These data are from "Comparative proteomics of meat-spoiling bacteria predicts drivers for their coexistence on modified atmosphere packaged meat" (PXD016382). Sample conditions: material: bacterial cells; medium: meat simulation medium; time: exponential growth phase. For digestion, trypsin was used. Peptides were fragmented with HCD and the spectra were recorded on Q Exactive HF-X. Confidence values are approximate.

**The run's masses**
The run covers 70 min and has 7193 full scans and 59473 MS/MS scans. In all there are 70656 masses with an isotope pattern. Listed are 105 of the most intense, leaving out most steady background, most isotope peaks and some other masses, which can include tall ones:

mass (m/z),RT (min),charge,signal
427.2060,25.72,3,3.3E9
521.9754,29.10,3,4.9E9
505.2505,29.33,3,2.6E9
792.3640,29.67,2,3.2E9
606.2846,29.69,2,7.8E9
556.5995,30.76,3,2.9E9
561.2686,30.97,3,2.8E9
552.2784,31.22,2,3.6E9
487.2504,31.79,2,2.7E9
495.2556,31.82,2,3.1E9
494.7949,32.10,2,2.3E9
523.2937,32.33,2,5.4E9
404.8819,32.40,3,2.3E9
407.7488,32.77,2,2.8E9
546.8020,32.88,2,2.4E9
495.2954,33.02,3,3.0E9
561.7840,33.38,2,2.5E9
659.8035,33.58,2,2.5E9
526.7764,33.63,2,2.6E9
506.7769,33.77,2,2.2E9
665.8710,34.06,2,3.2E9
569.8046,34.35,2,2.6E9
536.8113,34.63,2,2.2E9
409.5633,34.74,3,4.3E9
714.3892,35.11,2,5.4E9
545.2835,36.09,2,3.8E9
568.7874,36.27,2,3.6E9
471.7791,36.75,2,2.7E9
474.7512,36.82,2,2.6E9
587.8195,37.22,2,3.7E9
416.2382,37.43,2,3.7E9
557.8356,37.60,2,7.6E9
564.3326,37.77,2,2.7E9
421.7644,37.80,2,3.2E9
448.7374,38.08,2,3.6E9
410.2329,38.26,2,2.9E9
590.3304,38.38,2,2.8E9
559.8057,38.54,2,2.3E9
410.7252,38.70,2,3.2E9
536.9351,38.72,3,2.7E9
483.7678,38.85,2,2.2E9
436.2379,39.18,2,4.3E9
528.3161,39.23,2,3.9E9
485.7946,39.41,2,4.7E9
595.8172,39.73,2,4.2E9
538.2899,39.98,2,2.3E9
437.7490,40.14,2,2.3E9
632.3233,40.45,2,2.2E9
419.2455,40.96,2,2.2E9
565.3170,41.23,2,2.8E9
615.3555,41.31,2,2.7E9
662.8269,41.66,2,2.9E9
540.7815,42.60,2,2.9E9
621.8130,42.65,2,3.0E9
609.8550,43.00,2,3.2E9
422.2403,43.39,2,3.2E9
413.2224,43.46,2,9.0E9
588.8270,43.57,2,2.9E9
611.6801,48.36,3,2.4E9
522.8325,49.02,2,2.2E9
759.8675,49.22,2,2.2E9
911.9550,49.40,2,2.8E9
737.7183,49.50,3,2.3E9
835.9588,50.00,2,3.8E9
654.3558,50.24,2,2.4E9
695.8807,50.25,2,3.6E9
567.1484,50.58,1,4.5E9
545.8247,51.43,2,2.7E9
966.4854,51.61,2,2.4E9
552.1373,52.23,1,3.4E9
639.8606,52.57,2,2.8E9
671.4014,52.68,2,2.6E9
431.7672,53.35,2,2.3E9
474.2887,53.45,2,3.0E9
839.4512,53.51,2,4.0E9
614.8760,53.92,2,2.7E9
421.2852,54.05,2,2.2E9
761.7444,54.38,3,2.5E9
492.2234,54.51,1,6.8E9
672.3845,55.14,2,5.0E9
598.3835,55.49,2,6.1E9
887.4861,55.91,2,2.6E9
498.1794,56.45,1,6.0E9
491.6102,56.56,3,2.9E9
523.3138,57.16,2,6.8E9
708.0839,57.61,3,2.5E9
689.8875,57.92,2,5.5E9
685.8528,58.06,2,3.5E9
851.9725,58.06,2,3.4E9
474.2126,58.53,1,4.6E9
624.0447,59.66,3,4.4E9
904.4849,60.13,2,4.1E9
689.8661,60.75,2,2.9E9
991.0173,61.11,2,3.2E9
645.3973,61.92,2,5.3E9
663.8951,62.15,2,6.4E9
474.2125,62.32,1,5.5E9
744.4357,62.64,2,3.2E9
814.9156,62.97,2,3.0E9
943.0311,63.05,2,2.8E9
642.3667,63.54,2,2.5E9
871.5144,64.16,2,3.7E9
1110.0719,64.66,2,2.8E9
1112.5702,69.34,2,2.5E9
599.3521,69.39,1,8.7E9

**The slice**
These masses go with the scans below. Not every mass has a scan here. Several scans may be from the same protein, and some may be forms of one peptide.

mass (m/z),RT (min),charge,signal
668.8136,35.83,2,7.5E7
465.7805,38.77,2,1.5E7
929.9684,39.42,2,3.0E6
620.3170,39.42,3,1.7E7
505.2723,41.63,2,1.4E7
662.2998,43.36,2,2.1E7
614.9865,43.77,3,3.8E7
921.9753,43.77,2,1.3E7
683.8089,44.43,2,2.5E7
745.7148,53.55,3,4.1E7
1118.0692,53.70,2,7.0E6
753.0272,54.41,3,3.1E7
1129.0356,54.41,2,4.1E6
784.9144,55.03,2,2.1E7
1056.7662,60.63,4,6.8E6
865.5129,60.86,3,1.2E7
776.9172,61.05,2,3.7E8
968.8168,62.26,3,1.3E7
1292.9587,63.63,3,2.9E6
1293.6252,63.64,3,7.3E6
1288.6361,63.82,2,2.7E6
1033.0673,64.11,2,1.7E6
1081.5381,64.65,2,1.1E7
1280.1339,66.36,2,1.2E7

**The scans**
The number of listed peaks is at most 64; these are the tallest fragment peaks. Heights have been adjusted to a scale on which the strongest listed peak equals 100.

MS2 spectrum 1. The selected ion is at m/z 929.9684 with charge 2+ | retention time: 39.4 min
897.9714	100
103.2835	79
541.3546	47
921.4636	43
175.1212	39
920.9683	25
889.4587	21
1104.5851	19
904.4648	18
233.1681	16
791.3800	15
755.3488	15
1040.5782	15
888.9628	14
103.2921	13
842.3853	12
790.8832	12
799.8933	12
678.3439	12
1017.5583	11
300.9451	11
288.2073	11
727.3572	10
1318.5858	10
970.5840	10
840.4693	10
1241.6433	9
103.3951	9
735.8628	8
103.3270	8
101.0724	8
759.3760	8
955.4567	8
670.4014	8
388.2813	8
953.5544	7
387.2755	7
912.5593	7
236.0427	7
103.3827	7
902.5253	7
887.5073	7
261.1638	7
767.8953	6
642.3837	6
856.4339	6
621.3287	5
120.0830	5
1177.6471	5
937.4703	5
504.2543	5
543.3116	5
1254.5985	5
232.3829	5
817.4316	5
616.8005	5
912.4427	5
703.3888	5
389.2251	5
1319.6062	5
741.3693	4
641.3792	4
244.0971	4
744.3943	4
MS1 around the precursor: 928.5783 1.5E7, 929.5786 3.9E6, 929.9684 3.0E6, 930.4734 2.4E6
First choice: FIQDNHSLSM(ox)EPGVIR, 0.99
Peak assignments:
175.1212: y1
288.2073: y2
387.2755: y3
541.3546: y5
670.4014: y6
817.4316: y7
904.4648: y8
1017.5583: y9
1104.5851: y10
1241.6433: y11
621.3287: y11^2
678.3439: y12^2
735.8628: y13^2
799.8933: y14^2
856.4339: y15^2
261.1638: b2
389.2251: b3
504.2543: b4
755.3488: b6
842.3853: b7
955.4567: b8
1318.5858: b11
840.4693: y8-CH4SO
953.5544: y9-CH4SO
1177.6471: y11-CH4SO
727.3572: y13-NH3^2
767.8953: y14-CH4SO^2
790.8832: y14-H2O^2
791.3800: y14-NH3^2
937.4703: b8-H2O
1254.5985: b11-CH4SO
233.1681: a2
897.9714: p-CH4SO^2
920.9683: p-H2O^2
921.4636: p-NH3^2
244.0971: int QD
101.0724: immonium Q
120.0830: immonium F

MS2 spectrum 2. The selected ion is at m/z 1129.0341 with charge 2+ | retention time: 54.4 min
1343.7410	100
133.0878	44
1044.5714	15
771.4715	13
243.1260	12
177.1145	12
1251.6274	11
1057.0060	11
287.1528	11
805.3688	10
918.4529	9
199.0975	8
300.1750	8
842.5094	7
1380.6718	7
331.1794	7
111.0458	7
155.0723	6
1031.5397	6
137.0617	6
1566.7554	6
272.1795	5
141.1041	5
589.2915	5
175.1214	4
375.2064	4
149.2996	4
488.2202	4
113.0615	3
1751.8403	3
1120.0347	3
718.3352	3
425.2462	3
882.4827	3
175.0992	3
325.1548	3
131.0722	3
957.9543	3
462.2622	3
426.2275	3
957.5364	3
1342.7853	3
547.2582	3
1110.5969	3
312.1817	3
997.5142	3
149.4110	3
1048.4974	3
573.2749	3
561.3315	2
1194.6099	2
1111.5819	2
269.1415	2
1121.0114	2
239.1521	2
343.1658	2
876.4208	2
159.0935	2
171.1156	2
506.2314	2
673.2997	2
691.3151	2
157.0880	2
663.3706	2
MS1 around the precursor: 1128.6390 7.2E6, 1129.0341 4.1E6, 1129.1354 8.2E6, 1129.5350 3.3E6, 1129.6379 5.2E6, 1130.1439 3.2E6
First choice: GSPTYGQWEGYILSEYNHR, 0.99
Peak assignments:
175.1214: y1
312.1817: y2
426.2275: y3
589.2915: y4
718.3352: y5
805.3688: y6
918.4529: y7
1031.5397: y8
1194.6099: y9
1251.6274: y10
1380.6718: y11
1566.7554: y12
1751.8403: y14
876.4208: y14^2
957.9543: y15^2
1057.0060: y17^2
343.1658: b4
506.2314: b5
691.3151: b7
1048.4974: y17-NH3^2
325.1548: b4-H2O
488.2202: b5-H2O
673.2997: b7-H2O
1120.0347: p-H2O^2
547.2582: int PTYGQ
159.0935: immonium W

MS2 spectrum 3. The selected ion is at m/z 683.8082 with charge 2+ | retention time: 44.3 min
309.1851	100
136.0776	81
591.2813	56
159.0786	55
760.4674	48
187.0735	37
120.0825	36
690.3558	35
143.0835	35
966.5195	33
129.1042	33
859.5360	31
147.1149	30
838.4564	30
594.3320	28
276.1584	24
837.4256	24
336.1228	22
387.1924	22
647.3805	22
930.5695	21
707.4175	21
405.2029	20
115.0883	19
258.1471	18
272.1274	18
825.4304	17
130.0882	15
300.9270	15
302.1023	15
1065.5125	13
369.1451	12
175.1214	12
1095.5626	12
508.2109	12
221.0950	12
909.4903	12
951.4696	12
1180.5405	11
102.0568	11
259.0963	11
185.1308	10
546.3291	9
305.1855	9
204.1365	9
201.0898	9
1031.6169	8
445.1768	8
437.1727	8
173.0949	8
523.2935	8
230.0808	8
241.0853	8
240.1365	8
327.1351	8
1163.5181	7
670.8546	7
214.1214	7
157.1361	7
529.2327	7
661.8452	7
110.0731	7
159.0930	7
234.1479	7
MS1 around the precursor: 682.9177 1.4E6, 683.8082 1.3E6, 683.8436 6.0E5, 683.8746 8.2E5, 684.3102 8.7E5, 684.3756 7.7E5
First choice: DADNNFVWEEK, 0.99
Peak assignments:
147.1149: y1
276.1584: y2
405.2029: y3
591.2813: y4
690.3558: y5
837.4256: y6
951.4696: y7
1065.5125: y8
1180.5405: y9
187.0735: b2
302.1023: b3
129.1042: y1-H2O
130.0882: y1-NH3
258.1471: y2-H2O
387.1924: y3-H2O
1163.5181: y9-NH3
159.0786: a2
445.1768: int WEE
102.0568: immonium E
120.0825: immonium F
159.0930: immonium W
Probably co-isolated: YGDTAVLTAAVASK/2 at m/z 683.87, with b2 221.0950, y2 234.1479, y3 305.1855, b3 336.1228, b4 437.1727, b5 508.2109, y6 546.3291, y7 647.3805, y8 760.4674, y9 859.5360, y10 930.5695, y11 1031.6169

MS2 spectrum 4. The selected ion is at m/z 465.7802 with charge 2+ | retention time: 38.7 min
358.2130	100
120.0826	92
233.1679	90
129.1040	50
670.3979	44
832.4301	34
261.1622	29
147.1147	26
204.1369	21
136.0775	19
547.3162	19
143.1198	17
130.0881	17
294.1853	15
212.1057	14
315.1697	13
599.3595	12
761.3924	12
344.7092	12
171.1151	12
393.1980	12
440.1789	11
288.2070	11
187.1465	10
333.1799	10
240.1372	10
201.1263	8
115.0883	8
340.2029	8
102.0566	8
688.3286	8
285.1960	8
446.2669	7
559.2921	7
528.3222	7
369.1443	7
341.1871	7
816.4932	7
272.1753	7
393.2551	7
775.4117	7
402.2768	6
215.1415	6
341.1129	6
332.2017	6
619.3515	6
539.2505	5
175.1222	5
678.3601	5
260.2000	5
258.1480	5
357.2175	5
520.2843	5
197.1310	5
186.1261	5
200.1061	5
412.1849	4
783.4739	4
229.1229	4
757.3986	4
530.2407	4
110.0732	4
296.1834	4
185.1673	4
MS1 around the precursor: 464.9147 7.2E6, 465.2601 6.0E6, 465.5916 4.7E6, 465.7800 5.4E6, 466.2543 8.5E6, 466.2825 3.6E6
First choice: FIAAGIPNK, 0.99
Peak assignments:
147.1147: y1
358.2130: y3
528.3222: y5
599.3595: y6
783.4739: y8
261.1622: b2
332.2017: b3
670.3979: b7
129.1040: y1-H2O
130.0881: y1-NH3
340.2029: y3-H2O
341.1871: y3-NH3
233.1679: a2
143.1198: int GI-CO
171.1151: int GI
200.1061: int AAG
212.1057: int PN
120.0826: immonium F
Probably co-isolated: VEKVYPMTLEGK/3 at m/z 465.26, with y2 204.1369, b2 229.1229, y3 333.1799, b3 357.2175, y4 446.2669, y5 547.3162, b5 619.3515, y6 678.3601, y7 775.4117

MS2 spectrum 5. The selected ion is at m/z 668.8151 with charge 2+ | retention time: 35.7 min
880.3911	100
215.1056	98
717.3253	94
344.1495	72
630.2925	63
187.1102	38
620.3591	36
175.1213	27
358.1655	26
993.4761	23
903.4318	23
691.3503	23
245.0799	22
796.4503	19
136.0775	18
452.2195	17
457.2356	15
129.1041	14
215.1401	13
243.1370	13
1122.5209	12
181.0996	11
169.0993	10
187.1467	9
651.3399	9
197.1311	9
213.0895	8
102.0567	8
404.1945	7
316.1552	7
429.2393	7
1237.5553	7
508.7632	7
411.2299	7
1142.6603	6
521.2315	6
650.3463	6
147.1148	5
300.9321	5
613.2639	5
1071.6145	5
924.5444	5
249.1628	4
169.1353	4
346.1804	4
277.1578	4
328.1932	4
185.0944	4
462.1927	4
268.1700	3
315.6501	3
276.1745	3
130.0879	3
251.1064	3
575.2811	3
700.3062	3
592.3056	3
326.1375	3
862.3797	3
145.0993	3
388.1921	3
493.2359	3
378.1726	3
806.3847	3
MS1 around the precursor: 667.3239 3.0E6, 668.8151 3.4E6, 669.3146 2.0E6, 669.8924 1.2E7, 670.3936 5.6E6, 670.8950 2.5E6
First choice: VDELYSPENDR, 0.99
Peak assignments:
175.1213: y1
404.1945: y3
630.2925: y5
315.6501: y5^2
717.3253: y6
880.3911: y7
993.4761: y8
1122.5209: y9
1237.5553: y10
215.1056: b2
344.1495: b3
457.2356: b4
613.2639: y5-NH3
862.3797: y7-H2O
326.1375: b3-H2O
187.1102: a2
316.1552: a3
429.2393: a4
185.0944: int SP
215.1401: int EL-CO
243.1370: int EL
245.0799: int DE
249.1628: int LY-CO
251.1064: int YS
277.1578: int LY
358.1655: int DEL
493.2359: int ELYS
521.2315: int DELY
102.0567: immonium E
136.0775: immonium Y

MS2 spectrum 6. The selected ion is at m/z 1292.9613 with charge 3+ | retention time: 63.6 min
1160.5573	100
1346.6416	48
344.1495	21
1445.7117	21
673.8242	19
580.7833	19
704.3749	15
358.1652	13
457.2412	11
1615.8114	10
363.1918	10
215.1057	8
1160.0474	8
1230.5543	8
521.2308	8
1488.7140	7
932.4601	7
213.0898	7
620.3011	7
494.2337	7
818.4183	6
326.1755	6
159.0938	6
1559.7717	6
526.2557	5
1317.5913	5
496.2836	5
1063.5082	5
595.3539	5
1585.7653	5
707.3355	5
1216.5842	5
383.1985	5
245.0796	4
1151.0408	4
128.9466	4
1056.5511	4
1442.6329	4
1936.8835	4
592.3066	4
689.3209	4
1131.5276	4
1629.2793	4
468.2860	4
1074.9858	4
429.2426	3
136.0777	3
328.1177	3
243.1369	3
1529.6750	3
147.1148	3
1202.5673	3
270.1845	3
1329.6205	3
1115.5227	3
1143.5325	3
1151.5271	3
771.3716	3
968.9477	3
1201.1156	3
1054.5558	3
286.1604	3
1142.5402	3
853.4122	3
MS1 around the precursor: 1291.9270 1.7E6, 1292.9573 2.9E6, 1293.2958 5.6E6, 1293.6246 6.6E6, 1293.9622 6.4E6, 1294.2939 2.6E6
Compared with scan 5, the neutral mass is about 2540.25 Da heavier. The peaks in common include that scan's b2 and b3. Moved by the same mass, divided by the ion's charge: scan 5's y5^2 to 1585.7653 (y28^2 here).
First choice: VDELYSPENDRGIAFDDPDIGIVWPMNNPIMSEK, 0.99
Peak assignments:
147.1148: y1
363.1918: y3
494.2337: y4
704.3749: y6
818.4183: y7
932.4601: y8
1063.5082: y9
1160.5573: y10
580.7833: y10^2
1346.6416: y11
673.8242: y11^2
1445.7117: y12
1615.8114: y14
1585.7653: y28^2
1629.2793: y29^2
215.1057: b2
344.1495: b3
620.3011: b5
707.3355: b6
1488.7140: b13
1936.8835: b17
968.9477: b17^2
1074.9858: b19^2
1131.5276: b20^2
1160.0474: b21^2
1216.5842: b22^2
1142.5402: y10-H2O
1143.5325: y10-NH3
1329.6205: y11-NH3
689.3209: b6-H2O
771.3716: b14-H2O^2
1151.0408: b21-H2O^2
1151.5271: b21-NH3^2
592.3066: a5
213.0898: int DP
243.1369: int EL
245.0796: int DE
270.1845: int GIV
286.1604: int VW
326.1755: int PDI
328.1177: int DDP
358.1652: int DEL
383.1985: int PDIG
496.2836: int PDIGI
521.2308: int DELY
595.3539: int PDIGIV
136.0777: immonium Y
159.0938: immonium W

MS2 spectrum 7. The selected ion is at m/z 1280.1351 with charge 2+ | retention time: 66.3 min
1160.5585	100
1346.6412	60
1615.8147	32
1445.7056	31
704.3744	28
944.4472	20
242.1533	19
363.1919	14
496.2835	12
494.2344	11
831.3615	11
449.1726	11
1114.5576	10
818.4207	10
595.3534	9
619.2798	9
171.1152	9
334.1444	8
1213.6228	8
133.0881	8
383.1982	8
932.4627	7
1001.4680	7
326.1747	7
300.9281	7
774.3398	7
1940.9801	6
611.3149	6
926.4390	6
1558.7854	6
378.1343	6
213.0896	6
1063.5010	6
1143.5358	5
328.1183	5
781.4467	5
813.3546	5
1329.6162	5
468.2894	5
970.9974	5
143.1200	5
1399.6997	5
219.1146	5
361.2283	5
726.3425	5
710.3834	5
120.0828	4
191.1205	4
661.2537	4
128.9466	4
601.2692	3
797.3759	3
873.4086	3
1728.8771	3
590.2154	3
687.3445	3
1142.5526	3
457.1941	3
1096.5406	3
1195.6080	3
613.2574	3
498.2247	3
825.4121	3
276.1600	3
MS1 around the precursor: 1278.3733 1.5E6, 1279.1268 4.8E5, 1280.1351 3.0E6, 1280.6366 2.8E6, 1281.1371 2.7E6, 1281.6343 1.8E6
Against scan 6, this peptide measures about 1317.61 Da lighter. Recurring here: scan 6's y6, y7, y8, y9, y10, y11, y12 and y14. Shifted by that mass: that scan's b17 to 619.2798 (b6 here).
First choice: GIAFDDPDIGIVWPMNNPIMSEK, 0.99
Peak assignments:
276.1600: y2
363.1919: y3
494.2344: y4
704.3744: y6
818.4207: y7
932.4627: y8
1063.5010: y9
1160.5585: y10
1346.6412: y11
1445.7056: y12
1558.7854: y13
1615.8147: y14
1940.9801: y17
970.9974: y17^2
171.1152: b2
242.1533: b3
619.2798: b6
831.3615: b8
944.4472: b9
1001.4680: b10
1114.5576: b11
1213.6228: b12
1399.6997: b13
687.3445: y6-NH3
1142.5526: y10-H2O
1143.5358: y10-NH3
1329.6162: y11-NH3
601.2692: b6-H2O
813.3546: b8-H2O
926.4390: b9-H2O
1096.5406: b11-H2O
1195.6080: b12-H2O
143.1200: a2
191.1205: int AF-CO
213.0896: int DP
219.1146: int AF
326.1747: int PDI
328.1183: int DDP
334.1444: int AFD
378.1343: int FDD
383.1982: int PDIG
449.1726: int AFDD
457.1941: int PMNN
496.2835: int PDIGI
595.3534: int PDIGIV
120.0828: immonium F

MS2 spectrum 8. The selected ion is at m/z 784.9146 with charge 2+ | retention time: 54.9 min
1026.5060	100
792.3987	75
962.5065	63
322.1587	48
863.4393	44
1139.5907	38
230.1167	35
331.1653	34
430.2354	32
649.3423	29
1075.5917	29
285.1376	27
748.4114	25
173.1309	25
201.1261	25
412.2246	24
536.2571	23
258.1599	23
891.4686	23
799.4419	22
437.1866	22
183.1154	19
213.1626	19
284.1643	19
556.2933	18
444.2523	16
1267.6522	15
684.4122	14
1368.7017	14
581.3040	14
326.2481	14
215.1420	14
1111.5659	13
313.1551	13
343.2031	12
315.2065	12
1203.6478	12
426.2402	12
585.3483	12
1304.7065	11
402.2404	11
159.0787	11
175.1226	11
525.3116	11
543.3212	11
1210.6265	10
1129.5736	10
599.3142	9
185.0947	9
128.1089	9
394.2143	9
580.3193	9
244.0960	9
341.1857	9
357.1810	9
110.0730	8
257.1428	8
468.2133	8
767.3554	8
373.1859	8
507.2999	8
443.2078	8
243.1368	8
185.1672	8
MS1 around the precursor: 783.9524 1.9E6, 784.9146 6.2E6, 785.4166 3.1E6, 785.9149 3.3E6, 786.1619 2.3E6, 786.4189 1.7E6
First choice: VTTGAIYDVLVDM(ox)R, 0.99
Peak assignments:
175.1226: y1
322.1587: y2
437.1866: y3
536.2571: y4
649.3423: y5
748.4114: y6
863.4393: y7
1026.5060: y8
1139.5907: y9
1210.6265: y10
1267.6522: y11
1368.7017: y12
201.1261: b2
430.2354: b5
543.3212: b6
258.1599: y2-CH4SO
373.1859: y3-CH4SO
684.4122: y6-CH4SO
799.4419: y7-CH4SO
962.5065: y8-CH4SO
1075.5917: y9-CH4SO
1203.6478: y11-CH4SO
1304.7065: y12-CH4SO
183.1154: b2-H2O
284.1643: b3-H2O
341.1857: b4-H2O
412.2246: b5-H2O
525.3116: b6-H2O
173.1309: a2
402.2404: a5
159.0787: int TG
185.1672: int VL-CO
213.1626: int VL
230.1167: int TGA
331.1653: int TTGA
343.2031: int TGAI

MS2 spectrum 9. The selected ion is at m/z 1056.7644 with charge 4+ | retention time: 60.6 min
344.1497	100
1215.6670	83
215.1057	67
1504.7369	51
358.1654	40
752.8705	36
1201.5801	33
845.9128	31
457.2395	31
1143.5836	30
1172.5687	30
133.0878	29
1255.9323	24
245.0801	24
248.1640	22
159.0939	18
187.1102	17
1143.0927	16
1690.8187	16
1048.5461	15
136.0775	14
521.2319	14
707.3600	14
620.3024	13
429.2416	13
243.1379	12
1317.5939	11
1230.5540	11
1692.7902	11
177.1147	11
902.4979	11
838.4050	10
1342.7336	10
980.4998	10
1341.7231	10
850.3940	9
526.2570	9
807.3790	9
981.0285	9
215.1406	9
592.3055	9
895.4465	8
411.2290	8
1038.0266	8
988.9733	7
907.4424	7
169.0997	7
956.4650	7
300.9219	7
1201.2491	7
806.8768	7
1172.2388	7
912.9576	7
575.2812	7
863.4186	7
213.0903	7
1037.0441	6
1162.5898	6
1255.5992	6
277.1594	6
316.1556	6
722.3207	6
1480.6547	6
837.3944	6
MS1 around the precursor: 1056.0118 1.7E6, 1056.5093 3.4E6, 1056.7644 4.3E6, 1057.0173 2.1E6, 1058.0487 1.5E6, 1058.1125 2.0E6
First choice: VDELYSPENDRGIAFDDPDIGIVWPMNNPIMSEKDTK selected as M+3, 0.50 / VDELYSPEN(deam)DRGIAFDDPDIGIVWPMNNPIMSEKDTK selected as M+2, 0.40
Peak assignments for the leading candidate:
248.1640: y2
707.3600: y6
838.4050: y7
1048.5461: y9
1162.5898: y10
1504.7369: y13
752.8705: y13^2
1690.8187: y14
845.9128: y14^2
895.4465: y15^2
980.4998: y17^2
1037.0441: y18^2
1143.0927: y20^2
1172.2388: y31^3
1201.2491: y32^3
1255.5992: y33^3
215.1057: b2
344.1497: b3
457.2395: b4
620.3024: b5
837.3944: y14-NH3^2
187.1102: a2
316.1556: a3
429.2416: a4
592.3055: a5
213.0903: int DP
215.1406: int EL-CO
243.1379: int EL
245.0801: int DE
277.1594: int LY
358.1654: int DEL
521.2319: int DELY
136.0775: immonium Y
159.0939: immonium W
1172.5687: y31^3 iso1
1201.5801: y32^3 iso1
1255.9323: y33^3 iso1

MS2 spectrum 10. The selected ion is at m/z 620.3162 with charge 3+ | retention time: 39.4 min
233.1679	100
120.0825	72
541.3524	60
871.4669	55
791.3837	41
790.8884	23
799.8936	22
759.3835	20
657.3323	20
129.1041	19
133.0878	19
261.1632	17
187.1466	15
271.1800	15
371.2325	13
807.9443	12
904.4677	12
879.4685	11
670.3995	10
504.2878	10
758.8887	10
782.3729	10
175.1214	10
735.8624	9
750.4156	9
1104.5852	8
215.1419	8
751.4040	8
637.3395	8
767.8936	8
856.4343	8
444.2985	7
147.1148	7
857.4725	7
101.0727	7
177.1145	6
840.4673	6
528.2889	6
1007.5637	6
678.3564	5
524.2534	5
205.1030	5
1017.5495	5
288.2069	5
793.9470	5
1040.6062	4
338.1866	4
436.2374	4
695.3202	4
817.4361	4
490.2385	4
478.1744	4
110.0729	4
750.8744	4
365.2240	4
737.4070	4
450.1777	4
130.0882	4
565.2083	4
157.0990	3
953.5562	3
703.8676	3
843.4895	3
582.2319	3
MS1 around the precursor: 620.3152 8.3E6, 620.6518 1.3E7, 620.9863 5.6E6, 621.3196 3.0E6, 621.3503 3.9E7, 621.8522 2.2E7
Same neutral mass as scan 1, at another charge and at about the same time. Shared peaks include that scan's y6, y7, y8, y9, y10, y13^2, y14^2 and y15^2.
First choice: FIQDNHSLSM(ox)EPGVIR, 0.99
Peak assignments:
175.1214: y1
288.2069: y2
444.2985: y4
541.3524: y5
271.1800: y5^2
670.3995: y6
817.4361: y7
904.4677: y8
1017.5495: y9
1104.5852: y10
735.8624: y13^2
799.8936: y14^2
856.4343: y15^2
261.1632: b2
840.4673: y8-CH4SO
953.5562: y9-CH4SO
703.8676: y13-CH4SO^2
767.8936: y14-CH4SO^2
790.8884: y14-H2O^2
791.3837: y14-NH3^2
233.1679: a2
129.1041: int GV-CO
157.0990: int GV
338.1866: int HSL
101.0727: immonium Q
110.0729: immonium H
120.0825: immonium F

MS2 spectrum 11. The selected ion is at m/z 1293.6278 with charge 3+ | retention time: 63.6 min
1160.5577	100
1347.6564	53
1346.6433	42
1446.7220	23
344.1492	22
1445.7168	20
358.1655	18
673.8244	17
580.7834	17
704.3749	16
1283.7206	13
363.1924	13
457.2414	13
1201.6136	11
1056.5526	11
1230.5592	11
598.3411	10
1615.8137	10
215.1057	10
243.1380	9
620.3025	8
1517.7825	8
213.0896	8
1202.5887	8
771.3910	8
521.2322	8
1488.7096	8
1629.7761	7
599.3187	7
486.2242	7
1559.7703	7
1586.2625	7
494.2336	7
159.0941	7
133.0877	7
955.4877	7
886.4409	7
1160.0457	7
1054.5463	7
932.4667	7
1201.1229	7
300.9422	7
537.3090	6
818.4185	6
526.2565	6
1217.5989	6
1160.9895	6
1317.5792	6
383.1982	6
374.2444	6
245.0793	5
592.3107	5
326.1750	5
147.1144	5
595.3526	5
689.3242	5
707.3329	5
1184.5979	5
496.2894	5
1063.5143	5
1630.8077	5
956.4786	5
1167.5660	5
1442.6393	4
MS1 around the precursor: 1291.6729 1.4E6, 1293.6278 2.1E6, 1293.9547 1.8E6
First choice: VDELYSPENDRGIAFDDPDIGIVWPMNNPIMSEK selected as M+2, 0.80 / VDELYSPEN(deam)DRGIAFDDPDIGIVWPMNNPIMSEK selected as M+1, 0.10
Peak assignments for the leading candidate:
147.1144: y1
363.1924: y3
494.2336: y4
704.3749: y6
818.4185: y7
932.4667: y8
1063.5143: y9
1160.5577: y10
580.7834: y10^2
1346.6433: y11
673.8244: y11^2
1445.7168: y12
1615.8137: y14
215.1057: b2
344.1492: b3
457.2414: b4
620.3025: b5
707.3329: b6
1488.7096: b13
1559.7703: b14
1160.0457: b21^2
771.3910: y13-NH3^2
689.3242: b6-H2O
213.0896: int DP
243.1380: int EL
245.0793: int DE
326.1750: int PDI
358.1655: int DEL
383.1982: int PDIG
521.2322: int DELY
595.3526: int PDIGIV
159.0941: immonium W
1347.6564: y11 iso1
1446.7220: y12 iso1

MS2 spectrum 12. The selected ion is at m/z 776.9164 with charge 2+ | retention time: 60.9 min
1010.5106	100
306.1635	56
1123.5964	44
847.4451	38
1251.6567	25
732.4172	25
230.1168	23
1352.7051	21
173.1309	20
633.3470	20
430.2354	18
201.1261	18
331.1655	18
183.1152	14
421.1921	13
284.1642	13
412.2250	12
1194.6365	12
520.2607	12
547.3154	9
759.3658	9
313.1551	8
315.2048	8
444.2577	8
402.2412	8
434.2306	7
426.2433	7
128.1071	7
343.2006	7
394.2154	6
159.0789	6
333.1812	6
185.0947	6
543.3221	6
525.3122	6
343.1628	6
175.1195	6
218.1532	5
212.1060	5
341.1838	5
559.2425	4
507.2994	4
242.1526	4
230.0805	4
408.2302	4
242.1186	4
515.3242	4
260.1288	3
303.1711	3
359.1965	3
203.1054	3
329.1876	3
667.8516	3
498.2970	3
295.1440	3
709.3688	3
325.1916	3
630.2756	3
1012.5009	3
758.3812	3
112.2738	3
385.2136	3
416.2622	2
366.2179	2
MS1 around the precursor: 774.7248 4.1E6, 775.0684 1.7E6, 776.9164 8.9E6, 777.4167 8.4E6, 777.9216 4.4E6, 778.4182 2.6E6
Relative to scan 8, this peptide measures about 16.00 Da lighter. Recurring here: that scan's b2, b5, b6 and y1. Moved by the same mass: that scan's y2 to 306.1635, y3 to 421.1921, y4 to 520.2607, y5 to 633.3470, y6 to 732.4172.
First choice: VTTGAIYDVLVDMR, 0.99
Peak assignments:
175.1195: y1
306.1635: y2
421.1921: y3
520.2607: y4
633.3470: y5
732.4172: y6
847.4451: y7
1010.5106: y8
1123.5964: y9
1194.6365: y10
1251.6567: y11
1352.7051: y12
201.1261: b2
359.1965: b4
430.2354: b5
543.3221: b6
667.8516: y12-H2O^2
183.1152: b2-H2O
284.1642: b3-H2O
341.1838: b4-H2O
412.2250: b5-H2O
525.3122: b6-H2O
173.1309: a2
402.2412: a5
515.3242: a6
159.0789: int TG
185.0947: int TT-H2O
203.1054: int TT
212.1060: int TGA-H2O
230.1168: int TGA
242.1186: int TTG-H2O
242.1526: int GAI
260.1288: int TTG
331.1655: int TTGA
343.2006: int TGAI

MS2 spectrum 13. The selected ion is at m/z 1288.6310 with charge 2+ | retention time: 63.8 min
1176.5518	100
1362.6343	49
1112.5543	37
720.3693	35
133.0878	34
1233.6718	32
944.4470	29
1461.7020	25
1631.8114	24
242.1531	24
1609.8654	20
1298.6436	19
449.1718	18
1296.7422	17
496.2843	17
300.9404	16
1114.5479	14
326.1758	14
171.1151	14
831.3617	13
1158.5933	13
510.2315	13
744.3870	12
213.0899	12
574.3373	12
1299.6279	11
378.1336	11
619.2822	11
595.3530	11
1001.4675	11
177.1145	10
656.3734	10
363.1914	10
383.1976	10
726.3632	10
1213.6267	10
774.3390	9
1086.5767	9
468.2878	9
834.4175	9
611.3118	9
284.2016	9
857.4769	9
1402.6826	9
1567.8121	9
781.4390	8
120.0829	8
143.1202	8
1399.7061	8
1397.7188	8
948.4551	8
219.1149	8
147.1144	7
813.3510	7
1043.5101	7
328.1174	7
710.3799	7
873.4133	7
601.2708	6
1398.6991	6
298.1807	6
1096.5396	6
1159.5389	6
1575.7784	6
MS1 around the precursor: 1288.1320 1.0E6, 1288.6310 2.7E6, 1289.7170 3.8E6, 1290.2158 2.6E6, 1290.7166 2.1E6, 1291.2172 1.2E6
First choice: GIAFDDPDIGIVWPMNNPIM(ox)SEK selected as M+1, 0.99
Peak assignments:
147.1144: y1
363.1914: y3
510.2315: y4
720.3693: y6
834.4175: y7
948.4551: y8
1176.5518: y10
1362.6343: y11
1461.7020: y12
1631.8114: y14
171.1151: b2
242.1531: b3
619.2822: b6
831.3617: b8
944.4470: b9
1001.4675: b10
1114.5479: b11
1213.6267: b12
1399.7061: b13
656.3734: y6-CH4SO
1112.5543: y10-CH4SO
1298.6436: y11-CH4SO
1567.8121: y14-CH4SO
601.2708: b6-H2O
813.3510: b8-H2O
1096.5396: b11-H2O
143.1202: a2
213.0899: int DP
219.1149: int AF
284.2016: int IGI
326.1758: int PDI
328.1174: int DDP
378.1336: int FDD
383.1976: int PDIG
449.1718: int AFDD
496.2843: int PDIGI
595.3530: int PDIGIV
120.0829: immonium F

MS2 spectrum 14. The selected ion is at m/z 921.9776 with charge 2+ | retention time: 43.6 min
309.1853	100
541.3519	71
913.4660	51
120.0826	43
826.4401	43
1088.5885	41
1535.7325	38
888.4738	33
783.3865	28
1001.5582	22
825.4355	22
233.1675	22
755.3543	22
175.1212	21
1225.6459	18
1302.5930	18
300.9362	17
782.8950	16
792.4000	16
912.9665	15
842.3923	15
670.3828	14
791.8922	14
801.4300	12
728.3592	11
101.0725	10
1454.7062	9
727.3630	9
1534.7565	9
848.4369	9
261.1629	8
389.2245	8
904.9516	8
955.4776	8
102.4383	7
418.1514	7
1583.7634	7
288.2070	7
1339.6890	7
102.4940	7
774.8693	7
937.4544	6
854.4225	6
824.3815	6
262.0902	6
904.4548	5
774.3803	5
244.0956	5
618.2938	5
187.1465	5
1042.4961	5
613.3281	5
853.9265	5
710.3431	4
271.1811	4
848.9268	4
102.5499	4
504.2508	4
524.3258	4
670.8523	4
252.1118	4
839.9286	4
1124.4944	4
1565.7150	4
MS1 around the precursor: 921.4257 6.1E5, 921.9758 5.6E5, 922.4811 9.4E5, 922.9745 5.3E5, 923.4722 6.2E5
Relative to scan 1, the neutral mass is about 15.98 Da lighter. Shared peaks include scan 1's b3, b4, b6, b7, b8, y1, y2 and y5. Moved by the same mass: scan 1's b11 to 1302.5930, y8 to 888.4738, y9 to 1001.5582, y10 to 1088.5885, y11 to 1225.6459.
First choice: FIQDNHSLSMEPGVIR, 0.99
Peak assignments:
175.1212: y1
288.2070: y2
541.3519: y5
801.4300: y7
888.4738: y8
1001.5582: y9
1088.5885: y10
1225.6459: y11
613.3281: y11^2
1339.6890: y12
1454.7062: y13
791.8922: y14^2
848.4369: y15^2
261.1629: b2
389.2245: b3
504.2508: b4
618.2938: b5
755.3543: b6
842.3923: b7
955.4776: b8
1042.4961: b9
1302.5930: b11
271.1811: y2-NH3
524.3258: y5-NH3
782.8950: y14-H2O^2
783.3865: y14-NH3^2
839.9286: y15-NH3^2
824.3815: b7-H2O
937.4544: b8-H2O
233.1675: a2
727.3630: a6
912.9665: p-H2O^2
913.4660: p-NH3^2
244.0956: int QD
252.1118: int NH
101.0725: immonium Q
120.0826: immonium F
792.4000: y14^2 iso1

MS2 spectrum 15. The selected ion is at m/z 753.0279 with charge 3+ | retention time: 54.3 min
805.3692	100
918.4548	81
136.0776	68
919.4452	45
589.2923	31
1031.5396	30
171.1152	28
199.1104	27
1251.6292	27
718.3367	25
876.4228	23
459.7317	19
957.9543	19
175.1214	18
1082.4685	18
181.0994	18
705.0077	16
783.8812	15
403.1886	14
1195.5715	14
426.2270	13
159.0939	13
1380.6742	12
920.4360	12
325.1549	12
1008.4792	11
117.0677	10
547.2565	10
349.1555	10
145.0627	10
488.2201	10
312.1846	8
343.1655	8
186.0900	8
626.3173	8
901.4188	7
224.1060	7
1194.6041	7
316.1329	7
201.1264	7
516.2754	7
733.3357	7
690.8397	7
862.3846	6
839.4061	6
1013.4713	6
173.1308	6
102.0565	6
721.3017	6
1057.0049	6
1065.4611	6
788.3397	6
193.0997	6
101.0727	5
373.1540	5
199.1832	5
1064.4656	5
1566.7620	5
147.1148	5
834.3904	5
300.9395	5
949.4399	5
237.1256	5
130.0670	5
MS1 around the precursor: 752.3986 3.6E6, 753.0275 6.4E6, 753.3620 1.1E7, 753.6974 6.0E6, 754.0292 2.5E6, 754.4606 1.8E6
The same neutral mass as scan 2, at another charge and at about the same time. The peaks in common include that scan's y8, y9, y10, y11, y12, y14^2, y15^2 and y17^2.
First choice: GSPTYGQWEGYILSEYNHR, 0.99
Peak assignments:
175.1214: y1
312.1846: y2
426.2270: y3
589.2923: y4
718.3367: y5
805.3692: y6
403.1886: y6^2
918.4548: y7
459.7317: y7^2
1031.5396: y8
516.2754: y8^2
1194.6041: y9
1251.6292: y10
626.3173: y10^2
1380.6742: y11
690.8397: y11^2
1566.7620: y12
783.8812: y12^2
876.4228: y14^2
957.9543: y15^2
1008.4792: y16^2
1057.0049: y17^2
705.0077: y17^3
145.0627: b2
343.1655: b4
788.3397: y6-NH3
839.4061: y13-NH3^2
949.4399: y15-NH3^2
224.1060: b3-H2O
325.1549: b4-H2O
488.2201: b5-H2O
117.0677: a2
171.1152: int PT-CO
173.1308: int LS-CO
181.0994: int PT-H2O
186.0900: int GQ
199.1104: int PT
201.1264: int LS
316.1329: int WE
349.1555: int YGQ
373.1540: int WEG
547.2565: int PTYGQ
733.3357: int PTYGQW
101.0727: immonium Q
102.0565: immonium E
136.0776: immonium Y
159.0939: immonium W

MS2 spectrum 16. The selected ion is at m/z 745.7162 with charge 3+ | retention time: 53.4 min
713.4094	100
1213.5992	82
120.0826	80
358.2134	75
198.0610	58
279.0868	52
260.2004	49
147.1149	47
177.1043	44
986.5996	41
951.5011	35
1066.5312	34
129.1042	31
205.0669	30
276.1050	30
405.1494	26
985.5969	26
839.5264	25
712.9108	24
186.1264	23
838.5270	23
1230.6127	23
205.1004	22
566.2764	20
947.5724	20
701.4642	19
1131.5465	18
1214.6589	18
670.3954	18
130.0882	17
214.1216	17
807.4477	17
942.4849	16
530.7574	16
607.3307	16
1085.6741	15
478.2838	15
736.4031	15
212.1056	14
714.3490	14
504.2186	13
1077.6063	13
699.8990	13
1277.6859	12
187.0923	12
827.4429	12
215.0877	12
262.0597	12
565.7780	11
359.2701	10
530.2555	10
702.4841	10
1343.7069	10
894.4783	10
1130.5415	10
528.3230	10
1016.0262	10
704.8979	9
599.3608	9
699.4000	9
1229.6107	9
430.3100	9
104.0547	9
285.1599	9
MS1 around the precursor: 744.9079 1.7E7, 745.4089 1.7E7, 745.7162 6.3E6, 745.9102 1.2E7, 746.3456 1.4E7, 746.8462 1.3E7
Relative to scan 4, this peptide measures about 1304.58 Da heavier. The peaks in common include scan 4's y1, y3, y5 and y6.
First choice: GFFTESYTEDKFIAAGIPNK, 0.90
Peak assignments:
147.1149: y1
358.2134: y3
528.3230: y5
599.3608: y6
670.3954: y7
827.4429: y15^2
942.4849: y17^2
1016.0262: y18^2
205.1004: b2
129.1042: y1-H2O
130.0882: y1-NH3
187.0923: b2-H2O
177.1043: a2
120.0826: immonium F
Probably co-isolated: M(ox)GAEVFHSLAAVLK/2 at m/z 744.91, with b2 205.0669, y2 260.2004, b3 276.1050, y3 359.2701, b4 405.1494, y4 430.3100, b5 504.2186, y7 701.4642, y8 838.5270, y9 985.5969, b11 1130.5415, b12 1229.6107

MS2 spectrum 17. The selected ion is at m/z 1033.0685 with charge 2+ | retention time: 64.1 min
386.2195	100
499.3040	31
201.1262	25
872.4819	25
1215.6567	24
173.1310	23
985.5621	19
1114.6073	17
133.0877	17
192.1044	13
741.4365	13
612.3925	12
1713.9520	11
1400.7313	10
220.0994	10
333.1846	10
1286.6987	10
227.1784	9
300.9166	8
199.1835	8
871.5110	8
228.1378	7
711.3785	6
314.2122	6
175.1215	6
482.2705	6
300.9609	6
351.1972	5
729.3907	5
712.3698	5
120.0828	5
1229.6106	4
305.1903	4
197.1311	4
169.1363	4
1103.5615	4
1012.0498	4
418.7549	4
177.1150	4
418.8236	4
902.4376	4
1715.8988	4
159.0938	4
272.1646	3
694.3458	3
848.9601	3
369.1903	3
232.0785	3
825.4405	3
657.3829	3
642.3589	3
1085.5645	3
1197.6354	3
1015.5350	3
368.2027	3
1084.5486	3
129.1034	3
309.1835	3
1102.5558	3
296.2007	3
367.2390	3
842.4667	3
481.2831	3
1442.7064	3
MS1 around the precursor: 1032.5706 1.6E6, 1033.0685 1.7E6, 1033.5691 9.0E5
First choice: no reliable match

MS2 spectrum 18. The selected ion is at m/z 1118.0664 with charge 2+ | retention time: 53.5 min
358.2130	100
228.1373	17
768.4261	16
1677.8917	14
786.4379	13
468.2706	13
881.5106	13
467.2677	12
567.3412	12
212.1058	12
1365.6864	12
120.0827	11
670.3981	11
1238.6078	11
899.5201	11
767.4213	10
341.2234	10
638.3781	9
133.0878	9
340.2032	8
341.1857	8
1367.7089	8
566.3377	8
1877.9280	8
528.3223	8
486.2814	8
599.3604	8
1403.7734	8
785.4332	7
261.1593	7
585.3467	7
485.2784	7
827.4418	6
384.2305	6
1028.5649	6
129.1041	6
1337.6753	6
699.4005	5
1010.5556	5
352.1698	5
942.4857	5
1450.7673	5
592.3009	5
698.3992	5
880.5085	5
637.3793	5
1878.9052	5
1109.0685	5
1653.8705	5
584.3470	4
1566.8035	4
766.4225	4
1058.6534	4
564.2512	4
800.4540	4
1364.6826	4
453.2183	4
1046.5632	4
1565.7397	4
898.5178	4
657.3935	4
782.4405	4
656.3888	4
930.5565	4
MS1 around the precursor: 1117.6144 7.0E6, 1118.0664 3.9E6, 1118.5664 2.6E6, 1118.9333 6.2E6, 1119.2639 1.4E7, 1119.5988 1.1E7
Same neutral mass as scan 16, in a different charge state and at about the same time. The peaks in common include scan 16's y3, y5, y6, y7, y15^2 and y17^2.
First choice: GFFTESYTEDKFIAAGIPNK, 0.99
Peak assignments:
261.1593: y2
358.2130: y3
528.3223: y5
599.3604: y6
670.3981: y7
930.5565: y9
1058.6534: y10
1403.7734: y13
1653.8705: y15
827.4418: y15^2
942.4857: y17^2
352.1698: b3
453.2183: b4
1565.7397: b13
1877.9280: b17
129.1041: y1-H2O
340.2032: y3-H2O
341.1857: y3-NH3
564.2512: b5-H2O
1109.0685: p-H2O^2
120.0827: immonium F

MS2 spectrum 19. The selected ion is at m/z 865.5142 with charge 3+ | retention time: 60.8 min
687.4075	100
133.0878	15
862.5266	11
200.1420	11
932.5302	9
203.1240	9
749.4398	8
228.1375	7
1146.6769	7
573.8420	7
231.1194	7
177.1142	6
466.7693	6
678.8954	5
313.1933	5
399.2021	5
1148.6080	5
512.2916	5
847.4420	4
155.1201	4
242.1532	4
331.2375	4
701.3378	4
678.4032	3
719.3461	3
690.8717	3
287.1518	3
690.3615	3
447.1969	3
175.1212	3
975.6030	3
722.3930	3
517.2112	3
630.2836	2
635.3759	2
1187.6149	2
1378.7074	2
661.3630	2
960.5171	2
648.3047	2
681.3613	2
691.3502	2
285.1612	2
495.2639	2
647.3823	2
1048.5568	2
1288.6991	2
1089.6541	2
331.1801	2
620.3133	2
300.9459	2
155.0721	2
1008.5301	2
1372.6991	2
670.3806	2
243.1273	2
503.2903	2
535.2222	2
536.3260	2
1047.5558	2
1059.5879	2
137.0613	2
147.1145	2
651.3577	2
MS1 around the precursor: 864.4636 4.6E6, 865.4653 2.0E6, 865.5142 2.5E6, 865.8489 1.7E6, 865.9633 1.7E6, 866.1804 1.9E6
First choice: unknown

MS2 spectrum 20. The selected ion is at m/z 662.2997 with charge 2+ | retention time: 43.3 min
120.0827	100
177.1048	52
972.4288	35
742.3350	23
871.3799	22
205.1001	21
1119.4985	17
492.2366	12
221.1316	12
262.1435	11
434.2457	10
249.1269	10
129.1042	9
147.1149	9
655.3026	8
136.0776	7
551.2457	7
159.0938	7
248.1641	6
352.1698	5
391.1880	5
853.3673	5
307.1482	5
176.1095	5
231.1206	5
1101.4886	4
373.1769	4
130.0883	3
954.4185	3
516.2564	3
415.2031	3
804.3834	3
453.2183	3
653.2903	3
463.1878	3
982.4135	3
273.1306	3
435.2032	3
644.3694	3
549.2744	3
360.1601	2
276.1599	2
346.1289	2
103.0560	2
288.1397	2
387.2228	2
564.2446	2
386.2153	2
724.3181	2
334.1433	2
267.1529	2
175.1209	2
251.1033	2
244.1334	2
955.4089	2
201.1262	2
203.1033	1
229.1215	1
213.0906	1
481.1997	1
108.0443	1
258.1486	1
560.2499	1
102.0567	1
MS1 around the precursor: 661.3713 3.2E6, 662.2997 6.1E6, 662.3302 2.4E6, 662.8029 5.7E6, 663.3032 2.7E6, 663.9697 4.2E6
Relative to scan 18, this peptide measures about 911.53 Da lighter. The peaks in common include that scan's b3 and b4. Moved by the same mass: that scan's y10 to 147.1149 (y1 here), y13 to 492.2366 (y4 here), y15 to 742.3350 (y6 here).
First choice: GFFTESYTEDK, 0.99
Peak assignments:
147.1149: y1
262.1435: y2
391.1880: y3
492.2366: y4
655.3026: y5
742.3350: y6
871.3799: y7
972.4288: y8
1119.4985: y9
560.2499: y9^2
205.1001: b2
352.1698: b3
453.2183: b4
129.1042: y1-H2O
130.0883: y1-NH3
244.1334: y2-H2O
373.1769: y3-H2O
724.3181: y6-H2O
853.3673: y7-H2O
954.4185: y8-H2O
955.4089: y8-NH3
1101.4886: y9-H2O
551.2457: y9-H2O^2
177.1048: a2
653.2903: p-H2O^2
221.1316: int FT-CO
249.1269: int FT
346.1289: int TED
481.1997: int TESY
102.0567: immonium E
120.0827: immonium F
136.0776: immonium Y

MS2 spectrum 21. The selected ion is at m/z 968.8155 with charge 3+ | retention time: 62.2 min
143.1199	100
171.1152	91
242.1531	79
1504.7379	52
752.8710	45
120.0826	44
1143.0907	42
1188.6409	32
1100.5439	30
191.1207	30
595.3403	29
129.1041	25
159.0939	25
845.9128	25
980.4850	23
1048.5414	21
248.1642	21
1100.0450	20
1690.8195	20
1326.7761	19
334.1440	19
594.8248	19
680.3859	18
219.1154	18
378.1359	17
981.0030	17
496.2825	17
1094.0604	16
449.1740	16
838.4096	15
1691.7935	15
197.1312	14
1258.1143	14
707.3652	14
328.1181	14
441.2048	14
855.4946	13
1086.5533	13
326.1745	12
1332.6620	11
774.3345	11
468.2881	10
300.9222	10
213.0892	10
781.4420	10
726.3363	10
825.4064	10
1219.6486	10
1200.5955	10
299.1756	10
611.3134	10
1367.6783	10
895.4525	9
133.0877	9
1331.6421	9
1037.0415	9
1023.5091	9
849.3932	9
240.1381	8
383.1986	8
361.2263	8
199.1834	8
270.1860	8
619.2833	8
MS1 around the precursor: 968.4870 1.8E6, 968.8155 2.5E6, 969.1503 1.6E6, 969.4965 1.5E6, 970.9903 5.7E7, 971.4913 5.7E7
First choice: GIAFDDPDIGIVWPMNNPIMSEKDTK selected as M+1, 0.99
Peak assignments:
248.1642: y2
707.3652: y6
838.4096: y7
1048.5414: y9
1504.7379: y13
752.8710: y13^2
1690.8195: y14
845.9128: y14^2
895.4525: y15^2
1037.0415: y18^2
1143.0907: y20^2
1200.5955: y21^2
1258.1143: y22^2
1331.6421: y23^2
171.1152: b2
242.1531: b3
619.2833: b6
129.1041: y1-H2O
143.1199: a2
191.1207: int AF-CO
213.0892: int DP
219.1154: int AF
270.1860: int GIV
326.1745: int PDI
328.1181: int DDP
334.1440: int AFD
378.1359: int FDD
383.1986: int PDIG
441.2048: int DPDI
449.1740: int AFDD
496.2825: int PDIGI
120.0826: immonium F
159.0939: immonium W

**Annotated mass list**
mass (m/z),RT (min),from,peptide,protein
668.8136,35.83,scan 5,VDELYSPENDR,rfbC
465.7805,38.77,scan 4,FIAAGIPNK,rfbC
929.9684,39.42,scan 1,FIQDNHSLSM(ox)EPGVIR,rfbC
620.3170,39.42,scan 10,FIQDNHSLSM(ox)EPGVIR,rfbC
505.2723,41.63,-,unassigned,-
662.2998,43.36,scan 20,GFFTESYTEDK,rfbC
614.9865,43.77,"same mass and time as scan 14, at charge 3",FIQDNHSLSMEPGVIR,rfbC
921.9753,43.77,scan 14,FIQDNHSLSMEPGVIR,rfbC
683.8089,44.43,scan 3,DADNNFVWEEK,rfbC
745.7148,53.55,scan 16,GFFTESYTEDKFIAAGIPNK,rfbC
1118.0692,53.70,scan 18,GFFTESYTEDKFIAAGIPNK,rfbC
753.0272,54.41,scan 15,GSPTYGQWEGYILSEYNHR,rfbC
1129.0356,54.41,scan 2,GSPTYGQWEGYILSEYNHR,rfbC
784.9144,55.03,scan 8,VTTGAIYDVLVDM(ox)R,rfbC
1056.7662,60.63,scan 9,VDELYSPENDRGIAFDDPDIGIVWPMNNPIMSEKDTK selected as M+3 (uncertain),rfbC
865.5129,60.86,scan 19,unassigned,-
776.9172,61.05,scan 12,VTTGAIYDVLVDMR,rfbC
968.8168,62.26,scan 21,GIAFDDPDIGIVWPMNNPIMSEKDTK selected as M+1,rfbC
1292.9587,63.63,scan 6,VDELYSPENDRGIAFDDPDIGIVWPMNNPIMSEK,rfbC
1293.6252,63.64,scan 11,VDELYSPENDRGIAFDDPDIGIVWPMNNPIMSEK selected as M+2 (uncertain),rfbC
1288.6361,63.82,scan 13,GIAFDDPDIGIVWPMNNPIM(ox)SEK selected as M+1,rfbC
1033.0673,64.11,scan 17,unassigned,-
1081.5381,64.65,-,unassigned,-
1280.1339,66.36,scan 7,GIAFDDPDIGIVWPMNNPIMSEK,rfbC

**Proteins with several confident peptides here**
- Scans 1, 2, 3, 4, 5, 6, 7, 8, 9, 10, 11, 12, 13, 14, 15, 16, 18, 20 and 21: 12 peptides of dTDP-4-dehydrorhamnose 3,5-epimerase (rfbC, A0A2R7ZXA5). These scans cover residues 24-59, 76-89, 91-109, 134-170 and 176-186 of its 186 residues.